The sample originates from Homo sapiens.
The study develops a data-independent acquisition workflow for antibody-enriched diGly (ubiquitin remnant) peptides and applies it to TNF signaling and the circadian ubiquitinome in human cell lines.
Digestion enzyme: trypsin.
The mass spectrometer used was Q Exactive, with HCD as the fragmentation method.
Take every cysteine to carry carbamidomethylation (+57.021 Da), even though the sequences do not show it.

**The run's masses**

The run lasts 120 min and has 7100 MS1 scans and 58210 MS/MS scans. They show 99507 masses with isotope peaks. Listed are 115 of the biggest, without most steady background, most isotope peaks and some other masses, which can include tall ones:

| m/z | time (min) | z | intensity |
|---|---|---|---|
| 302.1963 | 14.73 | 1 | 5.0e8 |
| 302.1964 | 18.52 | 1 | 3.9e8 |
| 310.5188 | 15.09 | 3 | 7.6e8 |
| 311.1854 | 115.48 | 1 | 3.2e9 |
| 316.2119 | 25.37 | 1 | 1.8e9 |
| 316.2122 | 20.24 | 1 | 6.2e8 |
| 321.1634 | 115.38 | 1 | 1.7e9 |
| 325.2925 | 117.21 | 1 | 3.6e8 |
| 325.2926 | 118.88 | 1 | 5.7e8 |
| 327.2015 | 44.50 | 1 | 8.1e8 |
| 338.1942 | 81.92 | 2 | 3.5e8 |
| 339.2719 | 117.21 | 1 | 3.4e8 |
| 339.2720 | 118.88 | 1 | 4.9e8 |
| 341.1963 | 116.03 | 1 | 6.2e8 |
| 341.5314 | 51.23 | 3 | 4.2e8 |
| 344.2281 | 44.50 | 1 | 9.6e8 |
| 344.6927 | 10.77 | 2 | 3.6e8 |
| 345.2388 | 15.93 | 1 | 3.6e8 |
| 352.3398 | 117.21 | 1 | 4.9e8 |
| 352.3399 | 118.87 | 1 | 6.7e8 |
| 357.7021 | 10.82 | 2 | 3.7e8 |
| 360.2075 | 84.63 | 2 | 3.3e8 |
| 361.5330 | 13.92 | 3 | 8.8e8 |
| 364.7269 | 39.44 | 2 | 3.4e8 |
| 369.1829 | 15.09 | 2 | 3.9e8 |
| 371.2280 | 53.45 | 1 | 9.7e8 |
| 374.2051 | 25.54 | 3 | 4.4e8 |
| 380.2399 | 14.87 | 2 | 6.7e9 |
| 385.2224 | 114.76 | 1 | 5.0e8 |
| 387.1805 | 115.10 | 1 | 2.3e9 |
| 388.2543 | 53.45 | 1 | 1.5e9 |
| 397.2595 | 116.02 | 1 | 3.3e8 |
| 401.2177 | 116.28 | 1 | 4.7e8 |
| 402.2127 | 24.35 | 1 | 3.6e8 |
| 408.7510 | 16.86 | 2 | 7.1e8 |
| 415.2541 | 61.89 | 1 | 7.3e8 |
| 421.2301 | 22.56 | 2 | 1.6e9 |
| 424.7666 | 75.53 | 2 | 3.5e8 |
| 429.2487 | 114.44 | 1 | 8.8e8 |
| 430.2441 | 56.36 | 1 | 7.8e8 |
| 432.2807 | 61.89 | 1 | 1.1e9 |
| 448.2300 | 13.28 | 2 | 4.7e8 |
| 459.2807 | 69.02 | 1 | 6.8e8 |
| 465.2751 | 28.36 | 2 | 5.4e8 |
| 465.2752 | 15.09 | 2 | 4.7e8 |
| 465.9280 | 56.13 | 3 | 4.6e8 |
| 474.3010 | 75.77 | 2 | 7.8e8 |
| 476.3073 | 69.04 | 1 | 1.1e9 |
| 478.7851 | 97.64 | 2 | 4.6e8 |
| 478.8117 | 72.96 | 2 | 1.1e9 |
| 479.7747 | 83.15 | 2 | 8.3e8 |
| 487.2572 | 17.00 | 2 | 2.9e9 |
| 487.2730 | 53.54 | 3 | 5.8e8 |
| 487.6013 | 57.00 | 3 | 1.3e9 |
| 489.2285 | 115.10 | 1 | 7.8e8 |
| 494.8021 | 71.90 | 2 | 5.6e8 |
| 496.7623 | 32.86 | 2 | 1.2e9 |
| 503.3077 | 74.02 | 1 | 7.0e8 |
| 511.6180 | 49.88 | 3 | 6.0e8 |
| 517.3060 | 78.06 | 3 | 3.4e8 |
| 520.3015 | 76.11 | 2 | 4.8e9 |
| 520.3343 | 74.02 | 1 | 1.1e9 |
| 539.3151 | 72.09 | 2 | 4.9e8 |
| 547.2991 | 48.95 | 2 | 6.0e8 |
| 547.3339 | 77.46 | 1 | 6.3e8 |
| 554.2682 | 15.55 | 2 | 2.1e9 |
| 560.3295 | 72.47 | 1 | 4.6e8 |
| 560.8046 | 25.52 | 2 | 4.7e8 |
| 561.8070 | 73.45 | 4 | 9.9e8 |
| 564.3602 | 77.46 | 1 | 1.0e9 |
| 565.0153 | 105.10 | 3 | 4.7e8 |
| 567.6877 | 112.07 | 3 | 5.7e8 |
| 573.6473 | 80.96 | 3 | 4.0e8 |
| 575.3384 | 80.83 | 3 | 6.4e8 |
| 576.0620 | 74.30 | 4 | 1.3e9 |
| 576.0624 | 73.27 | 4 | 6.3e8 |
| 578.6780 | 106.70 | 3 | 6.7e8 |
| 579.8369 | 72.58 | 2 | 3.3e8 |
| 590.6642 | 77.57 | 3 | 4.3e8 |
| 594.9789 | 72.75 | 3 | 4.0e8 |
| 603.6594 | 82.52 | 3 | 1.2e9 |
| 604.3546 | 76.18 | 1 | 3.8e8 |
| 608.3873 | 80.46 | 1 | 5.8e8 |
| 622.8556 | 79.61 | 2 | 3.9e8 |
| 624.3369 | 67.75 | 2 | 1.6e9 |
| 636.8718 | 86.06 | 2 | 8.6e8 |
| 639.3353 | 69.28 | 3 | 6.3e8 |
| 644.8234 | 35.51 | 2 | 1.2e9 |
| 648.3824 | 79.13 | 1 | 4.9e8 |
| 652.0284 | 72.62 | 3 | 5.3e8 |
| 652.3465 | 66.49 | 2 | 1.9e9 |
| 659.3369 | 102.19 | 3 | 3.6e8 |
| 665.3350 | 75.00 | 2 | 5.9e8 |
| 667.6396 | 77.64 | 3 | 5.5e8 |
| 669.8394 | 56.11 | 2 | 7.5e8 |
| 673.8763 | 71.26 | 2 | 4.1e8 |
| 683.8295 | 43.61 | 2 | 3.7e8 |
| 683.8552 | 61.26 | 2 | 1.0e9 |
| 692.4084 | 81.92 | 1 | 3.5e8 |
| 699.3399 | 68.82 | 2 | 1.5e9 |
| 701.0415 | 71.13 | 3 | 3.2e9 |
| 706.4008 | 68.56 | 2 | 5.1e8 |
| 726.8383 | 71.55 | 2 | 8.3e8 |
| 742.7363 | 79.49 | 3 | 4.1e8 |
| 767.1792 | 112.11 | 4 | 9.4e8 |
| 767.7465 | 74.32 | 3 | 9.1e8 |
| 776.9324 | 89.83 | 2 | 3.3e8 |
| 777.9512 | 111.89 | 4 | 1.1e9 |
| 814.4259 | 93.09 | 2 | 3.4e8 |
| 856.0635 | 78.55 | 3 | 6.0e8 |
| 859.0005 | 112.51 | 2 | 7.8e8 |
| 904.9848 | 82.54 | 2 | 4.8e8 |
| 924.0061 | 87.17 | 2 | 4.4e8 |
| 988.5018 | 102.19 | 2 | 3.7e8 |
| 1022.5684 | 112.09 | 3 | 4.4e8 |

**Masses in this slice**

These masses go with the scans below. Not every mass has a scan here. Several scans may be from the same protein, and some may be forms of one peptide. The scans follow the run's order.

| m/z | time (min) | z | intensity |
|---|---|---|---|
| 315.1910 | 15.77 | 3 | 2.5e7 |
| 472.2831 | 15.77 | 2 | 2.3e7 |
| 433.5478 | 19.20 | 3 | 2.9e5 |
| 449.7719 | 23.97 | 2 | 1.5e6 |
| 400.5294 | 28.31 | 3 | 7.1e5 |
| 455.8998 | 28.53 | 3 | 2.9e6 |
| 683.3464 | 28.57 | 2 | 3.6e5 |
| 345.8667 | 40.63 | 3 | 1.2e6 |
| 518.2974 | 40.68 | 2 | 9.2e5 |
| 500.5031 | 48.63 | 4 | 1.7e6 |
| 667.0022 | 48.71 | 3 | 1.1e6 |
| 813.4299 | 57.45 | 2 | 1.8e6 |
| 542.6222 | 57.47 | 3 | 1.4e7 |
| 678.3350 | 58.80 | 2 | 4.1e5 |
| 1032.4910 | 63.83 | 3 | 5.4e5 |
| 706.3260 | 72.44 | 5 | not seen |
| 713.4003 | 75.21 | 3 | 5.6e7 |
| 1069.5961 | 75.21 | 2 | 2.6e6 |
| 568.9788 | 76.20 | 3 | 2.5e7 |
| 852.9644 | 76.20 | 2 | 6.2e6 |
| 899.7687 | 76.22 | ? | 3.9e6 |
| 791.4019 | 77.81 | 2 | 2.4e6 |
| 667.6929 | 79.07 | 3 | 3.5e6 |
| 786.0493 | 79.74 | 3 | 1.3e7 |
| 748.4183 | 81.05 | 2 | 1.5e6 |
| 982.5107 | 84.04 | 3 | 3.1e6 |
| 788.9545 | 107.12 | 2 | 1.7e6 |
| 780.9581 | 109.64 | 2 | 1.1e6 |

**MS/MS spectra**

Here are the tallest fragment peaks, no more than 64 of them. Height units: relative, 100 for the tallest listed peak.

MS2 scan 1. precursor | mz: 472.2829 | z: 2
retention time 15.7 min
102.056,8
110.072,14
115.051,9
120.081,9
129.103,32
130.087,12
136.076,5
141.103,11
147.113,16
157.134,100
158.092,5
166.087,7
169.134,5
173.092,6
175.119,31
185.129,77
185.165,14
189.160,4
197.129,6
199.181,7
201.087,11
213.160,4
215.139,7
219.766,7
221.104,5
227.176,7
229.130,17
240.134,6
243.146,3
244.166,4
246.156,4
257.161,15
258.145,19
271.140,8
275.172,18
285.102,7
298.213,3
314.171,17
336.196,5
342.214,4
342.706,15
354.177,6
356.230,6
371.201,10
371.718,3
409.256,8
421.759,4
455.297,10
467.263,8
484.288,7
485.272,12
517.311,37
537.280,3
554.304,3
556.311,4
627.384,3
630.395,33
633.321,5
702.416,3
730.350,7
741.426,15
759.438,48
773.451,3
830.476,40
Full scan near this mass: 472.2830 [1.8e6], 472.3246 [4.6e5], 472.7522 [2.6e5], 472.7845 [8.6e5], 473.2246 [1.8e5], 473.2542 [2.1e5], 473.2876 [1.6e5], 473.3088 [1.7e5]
Labelled peaks: 102.056 imm E | 129.103 y1-H2O | 130.087 y1-NH3 | 147.113 y1 | 157.134 a2 | 173.092 internal AE-CO | 185.129 b2 | 201.087 internal AE | 257.161 y2-H2O | 258.145 y2-NH3 | 275.172 y2 | 314.171 b3 | 356.230 internal LK[+114.0429] | 467.263 internal ELK[+114.0429]-H2O | 484.288 internal LK[+114.0429]Q | 485.272 internal ELK[+114.0429] | 517.311 y3 | 556.311 internal AELK[+114.0429] | 630.395 y4 | 741.426 y5-H2O | 759.438 y5 | 830.476 y6
Candidate: LAELK[+114.0429]QK
Conf.: strong, 95%
Competing matches: -

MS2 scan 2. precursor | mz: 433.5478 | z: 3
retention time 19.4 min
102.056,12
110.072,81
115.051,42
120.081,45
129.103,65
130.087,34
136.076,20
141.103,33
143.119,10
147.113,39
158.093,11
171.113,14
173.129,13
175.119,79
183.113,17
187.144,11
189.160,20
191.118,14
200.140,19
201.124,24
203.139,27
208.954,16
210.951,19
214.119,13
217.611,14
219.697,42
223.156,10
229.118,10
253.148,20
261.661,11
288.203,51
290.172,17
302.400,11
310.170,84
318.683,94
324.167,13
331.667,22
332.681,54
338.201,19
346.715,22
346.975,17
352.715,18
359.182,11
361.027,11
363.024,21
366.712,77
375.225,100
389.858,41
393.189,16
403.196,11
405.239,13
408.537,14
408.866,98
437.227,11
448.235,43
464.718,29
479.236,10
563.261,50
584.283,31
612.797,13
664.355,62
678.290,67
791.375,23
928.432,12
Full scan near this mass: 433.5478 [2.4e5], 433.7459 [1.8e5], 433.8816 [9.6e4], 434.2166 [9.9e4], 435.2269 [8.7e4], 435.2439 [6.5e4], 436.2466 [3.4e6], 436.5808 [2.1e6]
Labelled peaks: 110.072 imm H | 158.093 y1-NH3 | 175.119 y1 | 288.203 y2 | 448.235 y3 | 464.718 y7 2+ | 563.261 y4 | 678.290 y5 | 791.375 y6 | 928.432 y7
Candidate: QK[+114.0429]HLDDCLR
Conf.: very strong, 99%
Competing matches: -

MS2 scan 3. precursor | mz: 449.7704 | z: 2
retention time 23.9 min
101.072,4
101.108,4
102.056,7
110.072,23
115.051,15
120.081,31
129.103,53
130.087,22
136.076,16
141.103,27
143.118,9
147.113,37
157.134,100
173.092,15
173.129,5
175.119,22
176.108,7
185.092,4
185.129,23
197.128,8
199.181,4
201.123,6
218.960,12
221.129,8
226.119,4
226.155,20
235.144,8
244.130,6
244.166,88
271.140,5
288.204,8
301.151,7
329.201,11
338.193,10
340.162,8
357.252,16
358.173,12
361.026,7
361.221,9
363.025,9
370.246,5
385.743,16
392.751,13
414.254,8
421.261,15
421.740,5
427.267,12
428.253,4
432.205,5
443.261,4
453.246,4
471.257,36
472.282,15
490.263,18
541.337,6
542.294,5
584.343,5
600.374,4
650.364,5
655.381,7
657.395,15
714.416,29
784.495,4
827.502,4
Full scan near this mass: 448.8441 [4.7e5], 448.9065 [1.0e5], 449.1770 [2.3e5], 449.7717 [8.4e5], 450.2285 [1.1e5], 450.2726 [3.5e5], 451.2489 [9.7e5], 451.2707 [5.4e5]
Labelled peaks: 101.108 imm K | 129.103 y1-H2O | 130.087 y1-NH3 | 147.113 y1 | 157.134 a2 | 185.129 b2 | 226.155 y2-H2O | 244.166 y2 | 357.252 y3 | 414.254 y6 2+ | 427.267 b3 | 471.257 internal LK[+114.0429]D | 472.282 y4 | 542.294 b4 | 584.343 internal LK[+114.0429]DI | 655.381 b5 | 714.416 y5 | 827.502 y6
Candidate: ALK[+114.0429]DIPK
Conf.: very strong, 99%
Competing matches: -

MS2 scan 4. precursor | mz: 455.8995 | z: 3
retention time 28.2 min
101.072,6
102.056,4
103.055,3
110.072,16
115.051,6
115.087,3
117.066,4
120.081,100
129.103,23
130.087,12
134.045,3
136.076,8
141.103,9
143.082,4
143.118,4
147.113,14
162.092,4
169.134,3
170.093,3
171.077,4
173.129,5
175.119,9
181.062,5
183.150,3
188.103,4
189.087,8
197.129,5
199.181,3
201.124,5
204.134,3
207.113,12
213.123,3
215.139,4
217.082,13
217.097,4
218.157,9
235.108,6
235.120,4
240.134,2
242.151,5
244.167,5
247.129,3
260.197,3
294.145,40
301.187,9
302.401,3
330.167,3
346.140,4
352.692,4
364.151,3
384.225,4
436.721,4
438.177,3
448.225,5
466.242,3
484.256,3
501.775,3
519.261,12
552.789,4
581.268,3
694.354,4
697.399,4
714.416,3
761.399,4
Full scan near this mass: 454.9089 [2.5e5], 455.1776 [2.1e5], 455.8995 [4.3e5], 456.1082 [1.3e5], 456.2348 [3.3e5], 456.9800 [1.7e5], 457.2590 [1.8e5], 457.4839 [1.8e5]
Labelled peaks: 101.072 imm Q | 102.056 imm E | 120.081 imm F | 129.103 y1-H2O | 130.087 y1-NH3 | 147.113 y1 | 189.087 internal SE-CO | 207.113 a2 | 217.082 internal SE | 217.097 b2-H2O | 235.108 b2 | 242.151 internal LQ | 244.167 y2 | 301.187 y3 | 330.167 internal SEL | 346.140 b3-H2O | 364.151 b3 | 384.225 y4-CH4SO | 436.721 y7-NH3 2+ | 448.225 y4 | 501.775 y8 2+ | 519.261 y5 | 697.399 y6-CH4SO | 761.399 y6
Candidate: FSELQK[+114.0429]AM[+15.9949]GPK
Conf.: very strong, 99%
Competing matches: -

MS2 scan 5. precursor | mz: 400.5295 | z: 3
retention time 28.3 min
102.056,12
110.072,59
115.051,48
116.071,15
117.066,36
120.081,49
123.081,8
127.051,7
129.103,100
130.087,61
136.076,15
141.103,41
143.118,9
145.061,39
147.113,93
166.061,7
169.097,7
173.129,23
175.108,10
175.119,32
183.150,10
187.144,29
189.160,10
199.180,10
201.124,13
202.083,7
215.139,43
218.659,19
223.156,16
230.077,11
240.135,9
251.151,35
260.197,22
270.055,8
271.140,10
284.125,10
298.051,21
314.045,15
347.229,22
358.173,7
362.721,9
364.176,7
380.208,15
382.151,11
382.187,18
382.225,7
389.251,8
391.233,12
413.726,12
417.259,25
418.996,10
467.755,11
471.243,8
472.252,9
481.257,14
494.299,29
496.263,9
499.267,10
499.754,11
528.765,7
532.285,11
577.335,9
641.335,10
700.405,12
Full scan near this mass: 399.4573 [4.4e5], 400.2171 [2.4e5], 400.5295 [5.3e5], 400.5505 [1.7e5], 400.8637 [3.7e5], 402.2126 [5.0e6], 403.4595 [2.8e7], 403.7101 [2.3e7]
Labelled peaks: 117.066 a2 | 120.081 imm F | 127.051 b2-H2O | 129.103 y1-H2O | 130.087 y1-NH3 | 145.061 b2 | 147.113 y1 | 202.083 b3 | 230.077 internal GGD | 260.197 y2 | 347.229 y3 | 467.755 y7-CH4SO 2+ | 494.299 y4 | 499.754 y7 2+ | 577.335 y5-CH4SO | 641.335 y5
Candidate: SGGDK[+114.0429]M[+15.9949]FSLK
Conf.: very strong, 99%
Competing matches: -

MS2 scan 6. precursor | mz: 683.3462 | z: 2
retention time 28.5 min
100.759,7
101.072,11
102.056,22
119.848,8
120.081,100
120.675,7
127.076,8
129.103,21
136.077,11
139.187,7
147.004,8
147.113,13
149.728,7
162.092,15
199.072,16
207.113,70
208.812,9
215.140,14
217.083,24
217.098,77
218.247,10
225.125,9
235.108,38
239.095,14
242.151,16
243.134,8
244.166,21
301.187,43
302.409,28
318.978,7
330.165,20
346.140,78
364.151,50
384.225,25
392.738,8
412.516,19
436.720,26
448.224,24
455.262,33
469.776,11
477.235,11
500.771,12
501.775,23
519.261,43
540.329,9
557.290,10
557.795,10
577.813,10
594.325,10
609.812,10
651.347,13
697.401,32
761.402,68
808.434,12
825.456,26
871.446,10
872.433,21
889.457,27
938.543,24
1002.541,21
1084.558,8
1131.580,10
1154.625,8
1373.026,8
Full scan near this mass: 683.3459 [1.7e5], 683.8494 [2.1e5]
Same neutral mass as scan 4, in a different charge state and at about the same time. The peaks in common include scan 4's b3, y1, y2, y3, y4, y5, y6 and y8 2+.
Labelled peaks: 101.072 imm Q | 102.056 imm E | 120.081 imm F | 129.103 y1-H2O | 147.113 y1 | 199.072 internal SE-H2O | 207.113 a2 | 215.140 internal EL-CO | 217.083 internal SE | 217.098 b2-H2O | 225.125 internal EL-H2O | 235.108 b2 | 242.151 internal LQ | 243.134 internal EL | 244.166 y2 | 301.187 y3 | 330.165 internal SEL | 346.140 b3-H2O | 364.151 b3 | 384.225 y4-CH4SO | 436.720 y7-NH3 2+ | 448.224 y4 | 455.262 y5-CH4SO | 469.776 y8-CH4SO 2+ | 477.235 b4 | 501.775 y8 2+ | 519.261 y5 | 557.290 y9-H2O 2+ | 557.795 y9-H2O 2+ M+1 | 577.813 y10-CH4SO 2+ | 609.812 y10 2+ | 651.347 precursor-CH4SO 2+ | 697.401 y6-CH4SO | 761.402 y6 | 825.456 y7-CH4SO | 872.433 y7-NH3 | 889.457 y7 | 938.543 y8-CH4SO | 1002.541 y8 | 1131.580 y9 | 1154.625 y10-CH4SO
Candidate: FSELQK[+114.0429]AM[+15.9949]GPK
Conf.: very strong, 99%
Competing matches: -

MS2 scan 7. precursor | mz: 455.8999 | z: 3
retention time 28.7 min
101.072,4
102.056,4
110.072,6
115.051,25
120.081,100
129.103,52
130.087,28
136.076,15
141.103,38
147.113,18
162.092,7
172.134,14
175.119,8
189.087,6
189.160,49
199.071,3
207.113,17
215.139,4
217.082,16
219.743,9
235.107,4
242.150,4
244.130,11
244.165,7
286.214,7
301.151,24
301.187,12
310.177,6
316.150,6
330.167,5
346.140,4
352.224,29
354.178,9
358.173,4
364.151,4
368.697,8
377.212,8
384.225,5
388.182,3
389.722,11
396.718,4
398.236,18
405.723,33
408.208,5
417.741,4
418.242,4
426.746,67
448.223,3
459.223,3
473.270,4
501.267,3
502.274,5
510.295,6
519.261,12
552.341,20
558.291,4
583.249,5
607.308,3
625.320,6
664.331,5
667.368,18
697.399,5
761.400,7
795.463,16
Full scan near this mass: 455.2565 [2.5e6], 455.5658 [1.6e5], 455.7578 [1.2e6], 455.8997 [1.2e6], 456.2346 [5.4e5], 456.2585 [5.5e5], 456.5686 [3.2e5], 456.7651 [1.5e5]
The same neutral mass as scan 6, in a different charge state and at about the same time. The peaks in common include that scan's b2, b3, y1, y2, y3, y4, y5 and y6.
Labelled peaks: 101.072 imm Q | 102.056 imm E | 120.081 imm F | 129.103 y1-H2O | 130.087 y1-NH3 | 147.113 y1 | 207.113 a2 | 235.107 b2 | 244.165 y2 | 301.187 y3 | 330.167 internal SEL | 346.140 b3-H2O | 364.151 b3 | 384.225 y4-CH4SO | 448.223 y4 | 459.223 b4-H2O | 519.261 y5 | 697.399 y6-CH4SO | 761.400 y6
Candidate: FSELQK[+114.0429]AM[+15.9949]GPK
Conf.: very strong, 99%
Competing matches: -

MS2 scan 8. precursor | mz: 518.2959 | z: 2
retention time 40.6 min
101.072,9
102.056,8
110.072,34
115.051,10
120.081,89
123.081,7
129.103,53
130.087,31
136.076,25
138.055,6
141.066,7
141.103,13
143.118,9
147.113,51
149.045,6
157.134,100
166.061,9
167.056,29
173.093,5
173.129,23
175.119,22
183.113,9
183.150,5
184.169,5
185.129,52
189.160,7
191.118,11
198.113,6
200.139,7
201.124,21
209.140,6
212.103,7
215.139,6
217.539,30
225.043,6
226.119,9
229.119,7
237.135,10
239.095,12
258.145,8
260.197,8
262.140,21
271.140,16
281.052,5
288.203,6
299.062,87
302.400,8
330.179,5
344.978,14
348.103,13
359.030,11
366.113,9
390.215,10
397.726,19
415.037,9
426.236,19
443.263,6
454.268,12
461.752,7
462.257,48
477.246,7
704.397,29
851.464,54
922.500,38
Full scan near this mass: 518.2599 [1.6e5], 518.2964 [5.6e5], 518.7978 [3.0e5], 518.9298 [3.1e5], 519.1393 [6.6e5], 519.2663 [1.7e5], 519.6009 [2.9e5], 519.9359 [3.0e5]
Labelled peaks: 120.081 imm F | 129.103 y1-H2O | 130.087 y1-NH3 | 147.113 y1 | 157.134 a2 | 173.129 internal SL-CO | 183.113 internal SL-H2O | 185.129 b2 | 201.124 internal SL | 229.119 internal LD | 262.140 y2 | 330.179 internal K[+114.0429]S | 390.215 internal FK[+114.0429] | 426.236 y6 2+ | 443.263 internal K[+114.0429]SL | 461.752 y7 2+ | 462.257 y4 | 477.246 internal FK[+114.0429]S | 704.397 y5 | 851.464 y6 | 922.500 y7
Candidate: LAFK[+114.0429]SLDK
Conf.: very strong, 99%
Competing matches: -

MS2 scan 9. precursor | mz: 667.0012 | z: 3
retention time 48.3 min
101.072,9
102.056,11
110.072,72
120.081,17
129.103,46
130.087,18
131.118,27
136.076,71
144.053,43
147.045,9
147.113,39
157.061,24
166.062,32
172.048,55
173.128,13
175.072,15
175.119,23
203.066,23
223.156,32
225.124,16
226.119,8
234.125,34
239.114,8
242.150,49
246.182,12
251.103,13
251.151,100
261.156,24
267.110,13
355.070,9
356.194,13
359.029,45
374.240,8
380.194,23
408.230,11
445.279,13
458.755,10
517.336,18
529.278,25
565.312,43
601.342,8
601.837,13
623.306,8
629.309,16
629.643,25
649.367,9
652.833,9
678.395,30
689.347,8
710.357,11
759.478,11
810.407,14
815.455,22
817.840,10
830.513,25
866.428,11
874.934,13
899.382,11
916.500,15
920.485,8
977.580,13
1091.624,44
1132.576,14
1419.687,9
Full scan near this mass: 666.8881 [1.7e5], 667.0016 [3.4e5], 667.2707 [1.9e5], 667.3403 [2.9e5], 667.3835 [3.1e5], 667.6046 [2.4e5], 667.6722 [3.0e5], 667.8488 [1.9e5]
Labelled peaks: 101.072 imm Q | 102.056 imm E | 110.072 imm H | 136.076 imm Y | 175.119 y1 | 223.156 a2 | 251.151 b2 | 380.194 b3 | 408.230 y6 2+ | 458.755 y7 2+ | 565.312 y4 | 629.309 y16 3+ | 629.643 y16 3+ M+1 | 652.833 y11 2+ | 678.395 y5 | 810.407 y14 2+ | 815.455 y6 | 874.934 y15 2+ | 916.500 y7 | 1132.576 y9 | 1419.687 y12
Candidate: LHETVDATSETHIYQVR
Conf.: very strong, 99%
Competing matches: -

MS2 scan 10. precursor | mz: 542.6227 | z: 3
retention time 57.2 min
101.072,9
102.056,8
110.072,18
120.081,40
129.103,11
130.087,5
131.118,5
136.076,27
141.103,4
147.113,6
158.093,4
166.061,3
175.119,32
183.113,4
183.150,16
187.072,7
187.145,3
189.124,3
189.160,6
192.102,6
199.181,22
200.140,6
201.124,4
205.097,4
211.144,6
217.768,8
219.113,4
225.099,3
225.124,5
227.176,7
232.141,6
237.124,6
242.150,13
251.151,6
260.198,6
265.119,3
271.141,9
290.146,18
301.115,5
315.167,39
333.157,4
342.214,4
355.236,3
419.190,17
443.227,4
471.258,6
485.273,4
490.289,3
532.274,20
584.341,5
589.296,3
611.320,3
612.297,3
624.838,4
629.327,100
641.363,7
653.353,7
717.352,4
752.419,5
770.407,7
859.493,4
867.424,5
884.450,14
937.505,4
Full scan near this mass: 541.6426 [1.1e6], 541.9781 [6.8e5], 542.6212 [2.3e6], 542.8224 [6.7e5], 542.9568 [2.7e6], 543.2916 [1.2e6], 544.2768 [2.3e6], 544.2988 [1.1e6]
Labelled peaks: 102.056 imm E | 158.093 y1-NH3 | 175.119 y1 | 183.150 internal LP-CO | 187.072 internal GE | 211.144 internal LP | 290.146 y2 | 301.115 internal GEN | 315.167 y5 2+ | 342.214 b2 | 419.190 y3 | 471.258 b3 | 485.273 internal K[+114.0429]EL | 532.274 y4 | 584.341 b4 | 611.320 y5-H2O | 612.297 y5-NH3 | 629.327 y5 | 641.363 b5 | 770.407 b6 | 867.424 b7-NH3 | 884.450 b7
Candidate: VK[+114.0429]ELGENLPIEDR
Conf.: very strong, 99%
Competing matches: -

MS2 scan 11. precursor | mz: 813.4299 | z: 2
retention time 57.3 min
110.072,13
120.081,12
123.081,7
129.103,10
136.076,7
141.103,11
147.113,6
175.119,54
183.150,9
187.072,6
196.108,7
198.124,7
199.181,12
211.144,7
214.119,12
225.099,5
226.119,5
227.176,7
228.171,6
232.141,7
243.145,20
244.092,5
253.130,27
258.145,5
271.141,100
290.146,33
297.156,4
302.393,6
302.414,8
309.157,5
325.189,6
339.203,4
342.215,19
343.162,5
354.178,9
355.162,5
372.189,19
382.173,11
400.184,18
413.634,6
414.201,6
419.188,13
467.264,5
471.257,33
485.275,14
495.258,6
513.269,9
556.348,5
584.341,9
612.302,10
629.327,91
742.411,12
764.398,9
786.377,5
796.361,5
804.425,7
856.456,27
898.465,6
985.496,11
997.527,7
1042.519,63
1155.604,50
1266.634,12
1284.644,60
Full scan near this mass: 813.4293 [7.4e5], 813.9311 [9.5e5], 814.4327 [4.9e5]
Same neutral mass as scan 10, at another charge and at about the same time. The peaks in common include that scan's b2, b3, b4, y1, y2, y3 and y5.
Labelled peaks: 175.119 y1 | 183.150 internal LP-CO | 187.072 internal GE | 211.144 internal LP | 244.092 internal EN | 290.146 y2 | 325.189 b2-NH3 | 342.215 b2 | 354.178 internal K[+114.0429]E-H2O | 372.189 internal K[+114.0429]E | 414.201 internal LGEN | 419.188 y3 | 467.264 internal K[+114.0429]EL-H2O | 471.257 b3 | 485.275 internal K[+114.0429]EL | 556.348 a4 | 584.341 b4 | 612.302 y5-NH3 | 629.327 y5 | 742.411 y6 | 804.425 precursor-H2O 2+ | 856.456 y7 | 985.496 y8 | 997.527 b8 | 1042.519 y9 | 1155.604 y10 | 1266.634 y11-H2O | 1284.644 y11
Candidate: VK[+114.0429]ELGENLPIEDR
Conf.: very strong, 99%
Competing matches: -

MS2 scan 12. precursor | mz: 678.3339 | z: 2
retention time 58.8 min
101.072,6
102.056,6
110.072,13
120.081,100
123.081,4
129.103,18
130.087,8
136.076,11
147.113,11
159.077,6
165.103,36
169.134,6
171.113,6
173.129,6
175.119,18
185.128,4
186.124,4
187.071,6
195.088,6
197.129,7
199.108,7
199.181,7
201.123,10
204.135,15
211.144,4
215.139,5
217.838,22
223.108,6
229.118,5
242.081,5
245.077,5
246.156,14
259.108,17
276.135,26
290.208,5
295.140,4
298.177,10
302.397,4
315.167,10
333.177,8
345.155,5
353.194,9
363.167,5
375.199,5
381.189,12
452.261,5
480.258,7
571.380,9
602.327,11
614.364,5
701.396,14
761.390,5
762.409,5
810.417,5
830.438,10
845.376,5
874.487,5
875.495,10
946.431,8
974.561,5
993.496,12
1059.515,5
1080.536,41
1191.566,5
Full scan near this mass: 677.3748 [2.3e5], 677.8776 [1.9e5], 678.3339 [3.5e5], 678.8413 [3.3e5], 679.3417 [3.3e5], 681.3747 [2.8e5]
Labelled peaks: 101.072 imm Q | 102.056 imm E | 120.081 imm F | 136.076 imm Y | 175.119 y1 | 201.123 internal EV-CO | 229.118 internal EV | 246.156 y2 | 259.108 b2-NH3 | 276.135 b2 | 345.155 b3-H2O | 363.167 b3 | 375.199 y3 | 602.327 y5 | 701.396 y6 | 830.438 y7 | 993.496 y8 | 1080.536 y9 | 1191.566 y10-NH3
Candidate: FQSYEVNIEAR
Conf.: very strong, 99%
Competing matches: -

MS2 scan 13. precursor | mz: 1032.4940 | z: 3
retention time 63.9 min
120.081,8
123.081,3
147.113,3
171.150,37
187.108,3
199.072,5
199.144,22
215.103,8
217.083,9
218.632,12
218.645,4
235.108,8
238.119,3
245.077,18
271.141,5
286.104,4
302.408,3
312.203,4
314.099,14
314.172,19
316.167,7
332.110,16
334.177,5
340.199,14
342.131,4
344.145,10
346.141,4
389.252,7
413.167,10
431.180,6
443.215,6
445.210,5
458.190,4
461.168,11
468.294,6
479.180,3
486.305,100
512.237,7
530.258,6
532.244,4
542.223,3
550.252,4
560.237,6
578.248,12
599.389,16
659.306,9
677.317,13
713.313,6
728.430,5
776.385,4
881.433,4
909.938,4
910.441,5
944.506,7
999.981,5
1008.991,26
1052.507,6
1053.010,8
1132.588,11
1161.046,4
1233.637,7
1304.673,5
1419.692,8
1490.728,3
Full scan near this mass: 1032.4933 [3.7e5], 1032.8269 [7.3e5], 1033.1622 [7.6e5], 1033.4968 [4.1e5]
Labelled peaks: 120.081 imm F | 147.113 y1 | 171.150 a2 | 187.108 internal VD-CO | 199.072 internal ES-H2O | 199.144 b2 | 215.103 internal VD | 217.083 internal ES | 235.108 internal SF | 245.077 internal DE | 312.203 internal PK[+114.0429]-CO | 314.099 internal DES-H2O | 314.172 b3 | 316.167 internal SFV-H2O | 332.110 internal DES | 334.177 internal SFV | 340.199 internal PK[+114.0429] | 344.145 internal VDE | 389.252 y2 | 431.180 internal VDES | 443.215 b4 | 458.190 internal PSSAD | 468.294 y3-H2O | 479.180 internal DESF | 486.305 y3 | 512.237 b5-H2O | 599.389 y4 | 659.306 b6-H2O | 677.317 b6 | 728.430 y5 | 776.385 b7 | 881.433 y16 2+ | 909.938 y17 2+ | 910.441 y17 2+ M+1 | 944.506 y7 | 999.981 y19-H2O 2+ | 1008.991 y19 2+ | 1052.507 y20 2+ | 1053.010 y20 2+ M+1 | 1132.588 y9 | 1233.637 y10 | 1304.673 y11 | 1419.692 y12 | 1490.728 y13
Candidate: VVDESFVDTSPTGPSSADATTSSEELPK[+114.0429]K
Conf.: very strong, 99%
Competing matches: -

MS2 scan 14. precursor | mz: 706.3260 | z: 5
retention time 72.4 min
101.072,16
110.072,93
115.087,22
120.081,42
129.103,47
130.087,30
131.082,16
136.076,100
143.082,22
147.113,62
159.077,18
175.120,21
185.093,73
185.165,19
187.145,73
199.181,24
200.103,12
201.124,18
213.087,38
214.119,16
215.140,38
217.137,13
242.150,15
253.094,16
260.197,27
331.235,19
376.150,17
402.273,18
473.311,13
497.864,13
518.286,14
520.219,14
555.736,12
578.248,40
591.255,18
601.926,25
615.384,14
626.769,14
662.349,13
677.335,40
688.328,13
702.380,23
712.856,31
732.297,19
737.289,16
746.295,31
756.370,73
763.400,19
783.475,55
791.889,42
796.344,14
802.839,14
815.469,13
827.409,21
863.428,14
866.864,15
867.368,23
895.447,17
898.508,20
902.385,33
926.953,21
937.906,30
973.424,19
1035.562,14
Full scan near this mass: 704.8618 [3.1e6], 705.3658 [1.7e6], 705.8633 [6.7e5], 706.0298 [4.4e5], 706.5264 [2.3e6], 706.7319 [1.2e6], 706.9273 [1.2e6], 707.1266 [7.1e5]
Labelled peaks: 110.072 imm H | 115.087 internal AA-CO | 129.103 y1-H2O | 130.087 y1-NH3 | 131.082 internal AS-CO | 136.076 imm Y | 143.082 internal AA | 147.113 y1 | 159.077 internal AS | 185.093 a2 | 200.103 internal AGA | 201.124 internal LS | 213.087 b2 | 214.119 internal AAA | 242.150 internal LAG | 253.094 internal HD | 260.197 y2 | 331.235 y3 | 376.150 b3 | 402.273 y4 | 473.311 y5 | 497.864 b12 3+ | 518.286 y11 2+ | 578.248 b15 3+ | 601.926 b16 3+ | 615.384 y7 | 677.335 y14 2+ | 712.856 y15 2+ | 737.289 b12-H2O 2+ | 746.295 b12 2+ | 756.370 y16 2+ | 783.475 y9 | 791.889 y17 2+ | 802.839 b13 2+ | 827.409 y18 2+ | 866.864 b15 2+ | 867.368 b15 2+ M+1 | 898.508 y10 | 902.385 b16 2+ | 926.953 y21 2+ | 937.906 b17 2+ | 973.424 b18 2+ | 1035.562 y11
Candidate: DPYCLSYHCASHLAGAAAASASCAHDPAAAAAALK
Conf.: very strong, 99%
Competing matches: -

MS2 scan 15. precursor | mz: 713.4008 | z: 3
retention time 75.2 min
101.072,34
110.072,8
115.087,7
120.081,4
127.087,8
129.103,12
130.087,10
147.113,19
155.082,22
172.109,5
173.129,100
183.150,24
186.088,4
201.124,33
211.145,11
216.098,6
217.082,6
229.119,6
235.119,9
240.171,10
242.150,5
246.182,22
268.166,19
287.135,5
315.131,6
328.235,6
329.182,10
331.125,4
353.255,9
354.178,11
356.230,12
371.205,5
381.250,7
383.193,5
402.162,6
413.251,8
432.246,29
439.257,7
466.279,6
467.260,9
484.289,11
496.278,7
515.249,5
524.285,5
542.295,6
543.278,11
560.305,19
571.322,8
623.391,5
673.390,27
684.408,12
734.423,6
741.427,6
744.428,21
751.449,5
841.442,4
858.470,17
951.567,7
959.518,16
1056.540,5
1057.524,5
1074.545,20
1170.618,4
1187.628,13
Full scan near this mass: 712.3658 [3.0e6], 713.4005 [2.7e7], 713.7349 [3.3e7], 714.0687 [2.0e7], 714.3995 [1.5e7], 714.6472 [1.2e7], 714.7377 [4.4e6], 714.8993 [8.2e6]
Labelled peaks: 101.072 imm Q | 127.087 internal GP-CO | 129.103 y1-H2O | 130.087 y1-NH3 | 147.113 y1 | 155.082 internal GP | 173.129 a2 | 183.150 internal PI-CO | 186.088 internal NA | 201.124 b2 | 211.145 internal PI | 216.098 internal TN | 217.082 internal DT | 229.119 internal LD | 242.150 internal LQ | 246.182 y2 | 268.166 internal IGP | 287.135 internal TNA | 315.131 internal QGE | 328.235 internal K[+114.0429]I-CO | 329.182 b3 | 331.125 internal DTN | 356.230 internal K[+114.0429]I | 371.205 internal QK[+114.0429] | 381.250 internal IGPI | 402.162 internal DTNA | 413.251 internal K[+114.0429]IG | 432.246 y4 | 439.257 internal PILD | 484.289 internal LQK[+114.0429] | 542.295 y5-H2O | 543.278 y5-NH3 | 560.305 y5 | 571.322 b4 | 673.390 y6 | 684.408 b5 | 741.427 b6 | 744.428 y7 | 841.442 y8-NH3 | 858.470 y8 | 951.567 b8 | 959.518 y9 | 1056.540 y10-H2O | 1057.524 y10-NH3 | 1074.545 y10 | 1187.628 y11
Candidate: SLQK[+114.0429]IGPILDTNALQGEVK
Conf.: very strong, 99%
Competing matches: -

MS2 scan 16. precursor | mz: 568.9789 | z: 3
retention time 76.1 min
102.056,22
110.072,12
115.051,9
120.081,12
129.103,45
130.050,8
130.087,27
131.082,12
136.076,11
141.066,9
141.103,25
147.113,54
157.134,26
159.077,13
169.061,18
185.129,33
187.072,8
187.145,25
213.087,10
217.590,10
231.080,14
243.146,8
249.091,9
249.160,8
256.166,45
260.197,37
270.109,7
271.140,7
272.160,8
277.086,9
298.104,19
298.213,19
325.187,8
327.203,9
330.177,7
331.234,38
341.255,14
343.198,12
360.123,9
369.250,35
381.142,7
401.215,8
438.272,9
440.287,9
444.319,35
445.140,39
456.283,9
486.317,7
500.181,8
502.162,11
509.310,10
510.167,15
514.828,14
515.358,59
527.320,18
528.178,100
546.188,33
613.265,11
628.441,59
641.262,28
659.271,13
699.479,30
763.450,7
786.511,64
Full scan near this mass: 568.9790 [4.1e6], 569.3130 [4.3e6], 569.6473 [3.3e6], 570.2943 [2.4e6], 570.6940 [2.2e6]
Labelled peaks: 102.056 a1 | 129.103 y1-H2O | 130.087 y1-NH3 | 147.113 y1 | 157.134 internal AL-CO | 159.077 a2 | 169.061 b2-H2O | 185.129 internal AL | 187.072 b2 | 231.080 internal M[+15.9949]T-H2O | 249.091 internal M[+15.9949]T | 256.166 internal ALA | 260.197 y2 | 272.160 internal SAL | 277.086 internal EM[+15.9949] | 298.104 b3-H2O | 298.213 internal LAL | 330.177 internal K[+114.0429]S | 331.234 y3 | 343.198 internal SALA | 369.250 internal ALAL | 401.215 internal K[+114.0429]SA | 444.319 y4 | 445.140 b4-H2O | 514.828 y9 2+ | 515.358 y5 | 546.188 b5-H2O | 628.441 y6 | 659.271 b6-H2O | 699.479 y7 | 786.511 y8
Candidate: EGEM[+15.9949]TLK[+114.0429]SALALAIK
Conf.: very strong, 99%
Competing matches: -

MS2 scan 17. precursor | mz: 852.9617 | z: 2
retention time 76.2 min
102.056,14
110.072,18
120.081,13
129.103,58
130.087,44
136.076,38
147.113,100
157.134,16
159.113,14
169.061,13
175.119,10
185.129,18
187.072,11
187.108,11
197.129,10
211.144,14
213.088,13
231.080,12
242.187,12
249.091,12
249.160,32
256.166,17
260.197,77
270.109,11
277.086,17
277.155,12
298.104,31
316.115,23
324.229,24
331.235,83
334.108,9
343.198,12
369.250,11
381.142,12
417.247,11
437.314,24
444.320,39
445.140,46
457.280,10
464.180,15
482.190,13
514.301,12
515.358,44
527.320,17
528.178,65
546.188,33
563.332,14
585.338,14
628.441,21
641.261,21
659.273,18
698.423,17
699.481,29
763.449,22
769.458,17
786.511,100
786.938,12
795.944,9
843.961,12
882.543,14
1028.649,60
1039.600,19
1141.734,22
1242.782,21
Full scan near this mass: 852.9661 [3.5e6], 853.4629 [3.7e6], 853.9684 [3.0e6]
The same neutral mass as scan 16, in a different charge state and at about the same time. Shared peaks include that scan's y1, y2, y3, y4, y5, y6, y7 and y8.
Labelled peaks: 102.056 a1 | 129.103 y1-H2O | 130.087 y1-NH3 | 147.113 y1 | 157.134 internal AL-CO | 169.061 b2-H2O | 185.129 internal AL | 187.072 b2 | 231.080 internal M[+15.9949]T-H2O | 242.187 y2-H2O | 249.091 internal M[+15.9949]T | 256.166 internal ALA | 260.197 y2 | 277.086 internal EM[+15.9949] | 298.104 b3-H2O | 316.115 b3 | 331.235 y3 | 334.108 internal GEM[+15.9949] | 343.198 internal SALA | 369.250 internal ALAL | 444.320 y4 | 445.140 b4-H2O | 457.280 internal TLK[+114.0429] | 514.301 internal LK[+114.0429]SA | 515.358 y5 | 546.188 b5-H2O | 628.441 y6 | 659.273 b6-H2O | 699.481 y7 | 786.511 y8 | 843.961 precursor-H2O 2+ | 1028.649 y9 | 1141.734 y10 | 1242.782 y11
Candidate: EGEM[+15.9949]TLK[+114.0429]SALALAIK
Conf.: very strong, 99%
Competing matches: -

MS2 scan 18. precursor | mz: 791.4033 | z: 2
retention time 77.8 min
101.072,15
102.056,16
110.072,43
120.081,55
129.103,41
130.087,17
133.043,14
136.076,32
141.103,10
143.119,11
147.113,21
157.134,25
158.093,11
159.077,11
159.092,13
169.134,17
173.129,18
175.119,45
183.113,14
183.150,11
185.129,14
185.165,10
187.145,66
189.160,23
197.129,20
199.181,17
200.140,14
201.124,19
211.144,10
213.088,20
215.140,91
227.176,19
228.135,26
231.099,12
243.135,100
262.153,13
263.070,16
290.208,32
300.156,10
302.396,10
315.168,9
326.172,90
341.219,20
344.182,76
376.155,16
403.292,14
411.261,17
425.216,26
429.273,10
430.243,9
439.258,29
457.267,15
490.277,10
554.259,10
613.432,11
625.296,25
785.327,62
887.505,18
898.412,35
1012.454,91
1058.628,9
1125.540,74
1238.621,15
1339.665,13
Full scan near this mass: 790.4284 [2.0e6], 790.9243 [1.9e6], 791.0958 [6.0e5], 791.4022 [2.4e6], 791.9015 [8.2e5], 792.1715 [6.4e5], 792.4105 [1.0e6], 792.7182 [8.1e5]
Labelled peaks: 102.056 imm E | 133.043 imm C(cam) | 136.076 imm Y | 158.093 y1-NH3 | 175.119 y1 | 199.181 internal IL-CO | 200.140 internal LN-CO | 213.088 internal ET-H2O | 215.140 a2 | 227.176 internal IL | 228.135 internal LN | 231.099 internal ET | 243.135 b2 | 262.153 y2 | 326.172 b3-H2O | 341.219 internal ILN | 344.182 b3 | 425.216 y3 | 429.273 a4 | 439.258 b4-H2O | 457.267 b4 | 554.259 y4 | 625.296 y5 | 785.327 y6 | 898.412 y7 | 1012.454 y8 | 1125.540 y9 | 1238.621 y10 | 1339.665 y11
Candidate: LETILNLCAEYSR
Conf.: very strong, 99%
Competing matches: -

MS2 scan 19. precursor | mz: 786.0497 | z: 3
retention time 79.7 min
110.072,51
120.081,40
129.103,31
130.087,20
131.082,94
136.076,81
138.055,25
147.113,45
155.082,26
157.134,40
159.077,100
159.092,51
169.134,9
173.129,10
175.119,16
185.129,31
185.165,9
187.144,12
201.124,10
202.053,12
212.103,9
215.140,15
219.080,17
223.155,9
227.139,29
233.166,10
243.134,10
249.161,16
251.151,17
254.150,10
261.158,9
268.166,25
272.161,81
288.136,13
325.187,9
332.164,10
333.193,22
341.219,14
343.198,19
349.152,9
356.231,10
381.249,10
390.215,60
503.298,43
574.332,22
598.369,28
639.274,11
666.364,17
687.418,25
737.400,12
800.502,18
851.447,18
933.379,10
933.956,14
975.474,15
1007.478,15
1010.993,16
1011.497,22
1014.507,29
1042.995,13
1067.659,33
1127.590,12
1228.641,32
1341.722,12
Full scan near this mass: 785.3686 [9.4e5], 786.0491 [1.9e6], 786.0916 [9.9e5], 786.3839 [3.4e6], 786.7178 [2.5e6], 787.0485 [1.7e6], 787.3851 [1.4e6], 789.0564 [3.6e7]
Labelled peaks: 110.072 imm H | 129.103 y1-H2O | 130.087 y1-NH3 | 131.082 a2 | 136.076 imm Y | 147.113 y1 | 157.134 internal AL-CO | 159.077 b2 | 159.092 imm W | 185.129 internal AL | 187.144 internal LT-CO | 215.140 internal LT | 219.080 internal AM[+15.9949] | 223.155 internal HL-CO | 251.151 internal HL | 254.150 b3-H2O | 272.161 b3 | 325.187 b4-H2O | 332.164 internal LAM[+15.9949] | 333.193 y2 | 343.198 b4 | 349.152 internal YNA | 390.215 y3 | 503.298 y4 | 666.364 y5 | 737.400 y6 | 851.447 y7 | 933.956 y16 2+ | 975.474 y17-CH4SO 2+ | 1007.478 y17 2+ | 1010.993 y18-CH4SO 2+ | 1011.497 y18-CH4SO 2+ M+1 | 1014.507 y8 | 1042.995 y18 2+ | 1127.590 y9 | 1228.641 y10 | 1341.722 y11
Candidate: SALAM[+15.9949]ADSDHLTIYNAYLGWK
Conf.: very strong, 99%
Competing matches: -

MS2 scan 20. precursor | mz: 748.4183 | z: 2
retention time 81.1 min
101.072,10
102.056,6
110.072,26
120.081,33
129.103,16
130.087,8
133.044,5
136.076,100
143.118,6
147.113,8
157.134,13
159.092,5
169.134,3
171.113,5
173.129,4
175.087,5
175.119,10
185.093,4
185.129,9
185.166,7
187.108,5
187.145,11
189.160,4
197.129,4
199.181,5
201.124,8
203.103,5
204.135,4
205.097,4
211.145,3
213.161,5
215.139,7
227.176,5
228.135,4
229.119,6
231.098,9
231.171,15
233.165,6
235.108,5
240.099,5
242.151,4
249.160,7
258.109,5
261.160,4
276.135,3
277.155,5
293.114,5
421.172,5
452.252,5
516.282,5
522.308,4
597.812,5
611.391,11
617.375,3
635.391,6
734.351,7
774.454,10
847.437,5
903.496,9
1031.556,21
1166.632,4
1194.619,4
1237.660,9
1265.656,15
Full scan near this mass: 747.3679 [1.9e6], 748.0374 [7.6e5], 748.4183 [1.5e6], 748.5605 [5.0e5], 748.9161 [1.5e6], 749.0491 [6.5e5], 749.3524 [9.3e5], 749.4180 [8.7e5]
Labelled peaks: 101.072 imm Q | 102.056 imm E | 136.076 imm Y | 213.161 y2-H2O | 231.171 y2 | 421.172 internal YEQ | 452.252 b7 2+ | 516.282 b8 2+ | 597.812 b9 2+ | 611.391 b5 | 774.454 b6 | 903.496 b7 | 1031.556 b8 | 1194.619 b9 | 1237.660 a10 | 1265.656 b10
Candidate: IRDLLYEQYAIV
Conf.: weak, 60%
Competing matches: -

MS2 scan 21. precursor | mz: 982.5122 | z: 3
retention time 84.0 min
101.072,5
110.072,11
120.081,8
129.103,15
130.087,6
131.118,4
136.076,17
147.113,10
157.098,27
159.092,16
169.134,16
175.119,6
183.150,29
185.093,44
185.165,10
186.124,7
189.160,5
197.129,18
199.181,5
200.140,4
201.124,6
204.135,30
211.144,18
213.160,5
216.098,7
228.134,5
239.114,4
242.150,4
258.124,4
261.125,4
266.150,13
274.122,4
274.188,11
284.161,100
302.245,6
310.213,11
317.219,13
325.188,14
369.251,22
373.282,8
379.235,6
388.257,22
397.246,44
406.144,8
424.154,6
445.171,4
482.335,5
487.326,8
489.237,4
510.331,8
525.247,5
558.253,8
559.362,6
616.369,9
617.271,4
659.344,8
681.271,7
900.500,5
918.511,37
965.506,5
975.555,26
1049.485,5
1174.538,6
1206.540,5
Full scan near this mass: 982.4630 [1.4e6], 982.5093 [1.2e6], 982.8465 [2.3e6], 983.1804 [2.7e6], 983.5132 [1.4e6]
Labelled peaks: 101.072 imm Q | 129.103 y1-H2O | 130.087 y1-NH3 | 136.076 imm Y | 147.113 y1 | 157.098 a2 | 159.092 imm W | 169.134 internal PV-CO | 185.093 b2 | 185.165 internal VI-CO | 186.124 y2-H2O | 197.129 internal PV | 200.140 internal NI-CO | 204.135 y2 | 213.160 internal VI | 216.098 internal NT | 228.134 internal NI | 242.150 internal IQ | 258.124 internal AW | 261.125 internal PY | 266.150 b3-H2O | 284.161 b3 | 310.213 internal PVI | 317.219 y3 | 369.251 a4 | 379.235 b4-H2O | 388.257 y4 | 397.246 b4 | 445.171 internal DNTN | 482.335 a5 | 487.326 y5 | 489.237 internal PYVE | 510.331 b5 | 616.369 y6 | 659.344 internal PYVEVA | 975.555 y9
Candidate: SPVIIDNTNIQAWEM[+15.9949]K[+114.0429]PYVEVAIGK
Conf.: strong, 90%
Competing matches: -

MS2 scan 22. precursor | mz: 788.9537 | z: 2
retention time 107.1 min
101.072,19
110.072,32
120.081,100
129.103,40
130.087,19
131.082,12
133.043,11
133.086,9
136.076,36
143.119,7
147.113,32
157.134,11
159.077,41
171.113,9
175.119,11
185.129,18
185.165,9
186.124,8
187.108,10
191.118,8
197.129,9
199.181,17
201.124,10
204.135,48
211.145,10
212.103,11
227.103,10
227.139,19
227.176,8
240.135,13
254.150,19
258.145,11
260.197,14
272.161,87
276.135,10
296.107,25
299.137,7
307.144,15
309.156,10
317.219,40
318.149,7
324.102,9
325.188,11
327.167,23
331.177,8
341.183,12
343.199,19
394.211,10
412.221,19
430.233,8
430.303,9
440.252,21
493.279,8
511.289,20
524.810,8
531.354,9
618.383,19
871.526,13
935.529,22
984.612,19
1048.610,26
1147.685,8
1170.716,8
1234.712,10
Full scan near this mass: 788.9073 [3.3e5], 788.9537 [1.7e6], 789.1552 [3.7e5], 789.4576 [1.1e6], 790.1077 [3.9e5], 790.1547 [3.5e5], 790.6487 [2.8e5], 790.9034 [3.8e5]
Labelled peaks: 129.103 y1-H2O | 130.087 y1-NH3 | 131.082 a2 | 143.119 internal GL-CO | 147.113 y1 | 157.134 internal AL-CO | 159.077 b2 | 171.113 internal GL | 185.129 internal AL | 186.124 y2-H2O | 187.108 y2-NH3 | 199.181 internal IL-CO | 201.124 internal LS | 204.135 y2 | 227.176 internal IL | 240.135 internal ASV-H2O | 254.150 b3-H2O | 258.145 internal ASV | 272.161 b3 | 317.219 y3 | 318.149 internal IM[+15.9949]G | 325.188 b4-H2O | 343.199 b4 | 412.221 b5-H2O | 430.233 b5 | 430.303 y4 | 511.289 b6-H2O | 524.810 y10 2+ | 531.354 y5 | 618.383 y6 | 871.526 y9-CH4SO | 935.529 y9 | 984.612 y10-CH4SO | 1048.610 y10 | 1147.685 y11 | 1170.716 y12-CH4SO | 1234.712 y12
Candidate: SALASVIM[+15.9949]GLSTILGK
Conf.: very strong, 99%
Competing matches: -

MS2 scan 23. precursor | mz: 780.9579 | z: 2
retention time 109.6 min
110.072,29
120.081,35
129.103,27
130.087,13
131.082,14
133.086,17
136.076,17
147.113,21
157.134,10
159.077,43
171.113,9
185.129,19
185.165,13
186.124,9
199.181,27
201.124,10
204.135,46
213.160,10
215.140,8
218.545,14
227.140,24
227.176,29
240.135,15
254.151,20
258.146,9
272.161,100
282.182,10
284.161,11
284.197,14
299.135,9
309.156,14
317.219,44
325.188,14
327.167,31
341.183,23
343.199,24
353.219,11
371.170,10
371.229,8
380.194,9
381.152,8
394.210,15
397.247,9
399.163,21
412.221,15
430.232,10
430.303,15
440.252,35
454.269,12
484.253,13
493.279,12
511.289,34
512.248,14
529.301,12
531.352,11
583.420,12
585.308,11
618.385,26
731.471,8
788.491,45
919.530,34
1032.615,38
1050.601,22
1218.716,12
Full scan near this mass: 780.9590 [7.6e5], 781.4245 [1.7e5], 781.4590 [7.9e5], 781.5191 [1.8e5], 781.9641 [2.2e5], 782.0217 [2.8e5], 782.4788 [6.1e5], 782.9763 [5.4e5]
Relative to scan 22, the neutral mass is about 15.99 Da lighter. Recurring here: that scan's b4, b5, y1, y2, y3, y4, y5 and y6. Moved by the same mass: scan 22's y9 to 919.530, y10 to 1032.615, y12 to 1218.716.
Labelled peaks: 129.103 y1-H2O | 130.087 y1-NH3 | 131.082 a2 | 147.113 y1 | 157.134 internal AL-CO | 159.077 b2 | 171.113 internal GL | 185.129 internal AL | 185.165 internal VI-CO | 186.124 y2-H2O | 199.181 internal IL-CO | 201.124 internal LS | 204.135 y2 | 213.160 internal VI | 215.140 internal TI | 227.176 internal IL | 240.135 internal ASV-H2O | 254.151 b3-H2O | 258.146 internal ASV | 272.161 b3 | 284.197 internal ILG | 317.219 y3 | 325.188 b4-H2O | 343.199 b4 | 371.229 internal LASV | 412.221 b5-H2O | 430.232 b5 | 430.303 y4 | 511.289 b6-H2O | 529.301 b6 | 531.352 y5 | 618.385 y6 | 731.471 y7 | 788.491 y8 | 919.530 y9 | 1032.615 y10 | 1218.716 y12
Candidate: SALASVIMGLSTILGK
Conf.: very strong, 99%
Competing matches: -

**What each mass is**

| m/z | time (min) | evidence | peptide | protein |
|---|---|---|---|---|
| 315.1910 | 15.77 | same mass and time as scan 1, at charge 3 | LAELK[+114.0429]QK | PHLDB1 |
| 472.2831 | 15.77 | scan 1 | LAELK[+114.0429]QK | PHLDB1 |
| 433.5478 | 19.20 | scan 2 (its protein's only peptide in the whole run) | QK[+114.0429]HLDDCLR | CAMKMT (rests on one peptide) |
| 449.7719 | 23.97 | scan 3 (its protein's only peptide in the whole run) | ALK[+114.0429]DIPK | DCAF12 (rests on one peptide) |
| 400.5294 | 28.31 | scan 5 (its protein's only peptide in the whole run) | SGGDK[+114.0429]M[+15.9949]FSLK | RNF7 (rests on one peptide) |
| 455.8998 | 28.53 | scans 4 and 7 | FSELQK[+114.0429]AM[+15.9949]GPK | PPP2R1B |
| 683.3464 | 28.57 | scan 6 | FSELQK[+114.0429]AM[+15.9949]GPK | PPP2R1B |
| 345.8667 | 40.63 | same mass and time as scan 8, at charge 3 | LAFK[+114.0429]SLDK | SLC25A24 |
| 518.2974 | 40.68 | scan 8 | LAFK[+114.0429]SLDK | SLC25A24 |
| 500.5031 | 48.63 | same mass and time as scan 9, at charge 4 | LHETVDATSETHIYQVR | CPSF2 |
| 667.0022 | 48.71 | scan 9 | LHETVDATSETHIYQVR | CPSF2 |
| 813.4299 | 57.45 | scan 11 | VK[+114.0429]ELGENLPIEDR | PPP2R1B |
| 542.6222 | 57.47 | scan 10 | VK[+114.0429]ELGENLPIEDR | PPP2R1B |
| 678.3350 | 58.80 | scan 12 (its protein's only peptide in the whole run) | FQSYEVNIEAR | PCDHB8 (rests on one peptide) |
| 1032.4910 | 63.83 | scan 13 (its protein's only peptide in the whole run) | VVDESFVDTSPTGPSSADATTSSEELPK[+114.0429]K | POLR3H (rests on one peptide) |
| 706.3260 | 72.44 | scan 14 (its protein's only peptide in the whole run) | DPYCLSYHCASHLAGAAAASASCAHDPAAAAAALK | ZNF503 (rests on one peptide) |
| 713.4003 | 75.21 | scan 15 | SLQK[+114.0429]IGPILDTNALQGEVK | PPP2R1B |
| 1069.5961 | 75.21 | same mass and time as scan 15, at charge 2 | SLQK[+114.0429]IGPILDTNALQGEVK | PPP2R1B |
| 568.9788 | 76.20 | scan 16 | EGEM[+15.9949]TLK[+114.0429]SALALAIK | PSMA4 |
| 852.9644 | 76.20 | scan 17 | EGEM[+15.9949]TLK[+114.0429]SALALAIK | PSMA4 |
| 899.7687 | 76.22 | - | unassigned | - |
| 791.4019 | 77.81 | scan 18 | LETILNLCAEYSR | PHLDB1 |
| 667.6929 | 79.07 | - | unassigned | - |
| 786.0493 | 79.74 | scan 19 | SALAM[+15.9949]ADSDHLTIYNAYLGWK | DHX29 |
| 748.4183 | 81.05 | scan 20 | IRDLLYEQYAIV (uncertain) | CPSF2, if the peptide is right |
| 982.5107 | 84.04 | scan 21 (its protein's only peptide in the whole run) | SPVIIDNTNIQAWEM[+15.9949]K[+114.0429]PYVEVAIGK | N4BP2L2 (rests on one peptide) |
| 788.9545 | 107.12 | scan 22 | SALASVIM[+15.9949]GLSTILGK | PPP2R1B |
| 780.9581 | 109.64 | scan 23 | SALASVIMGLSTILGK | PPP2R1B |

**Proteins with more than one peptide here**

- Scans 1 and 18: 2 peptides of Pleckstrin homology-like domain family B member 1 (PHLDB1, Q86UU1). These scans cover residues 614-626 and 1052-1058 of its 1377 residues.
- Scans 4, 6, 7, 10, 11, 15, 22 and 23: 4 peptides of Serine/threonine-protein phosphatase 2A 65 kDa regulatory subunit A beta isoform (PPP2R1B, P30154). These scans cover residues 279-289, 318-330, 355-370 and 555-573 of its 601 residues.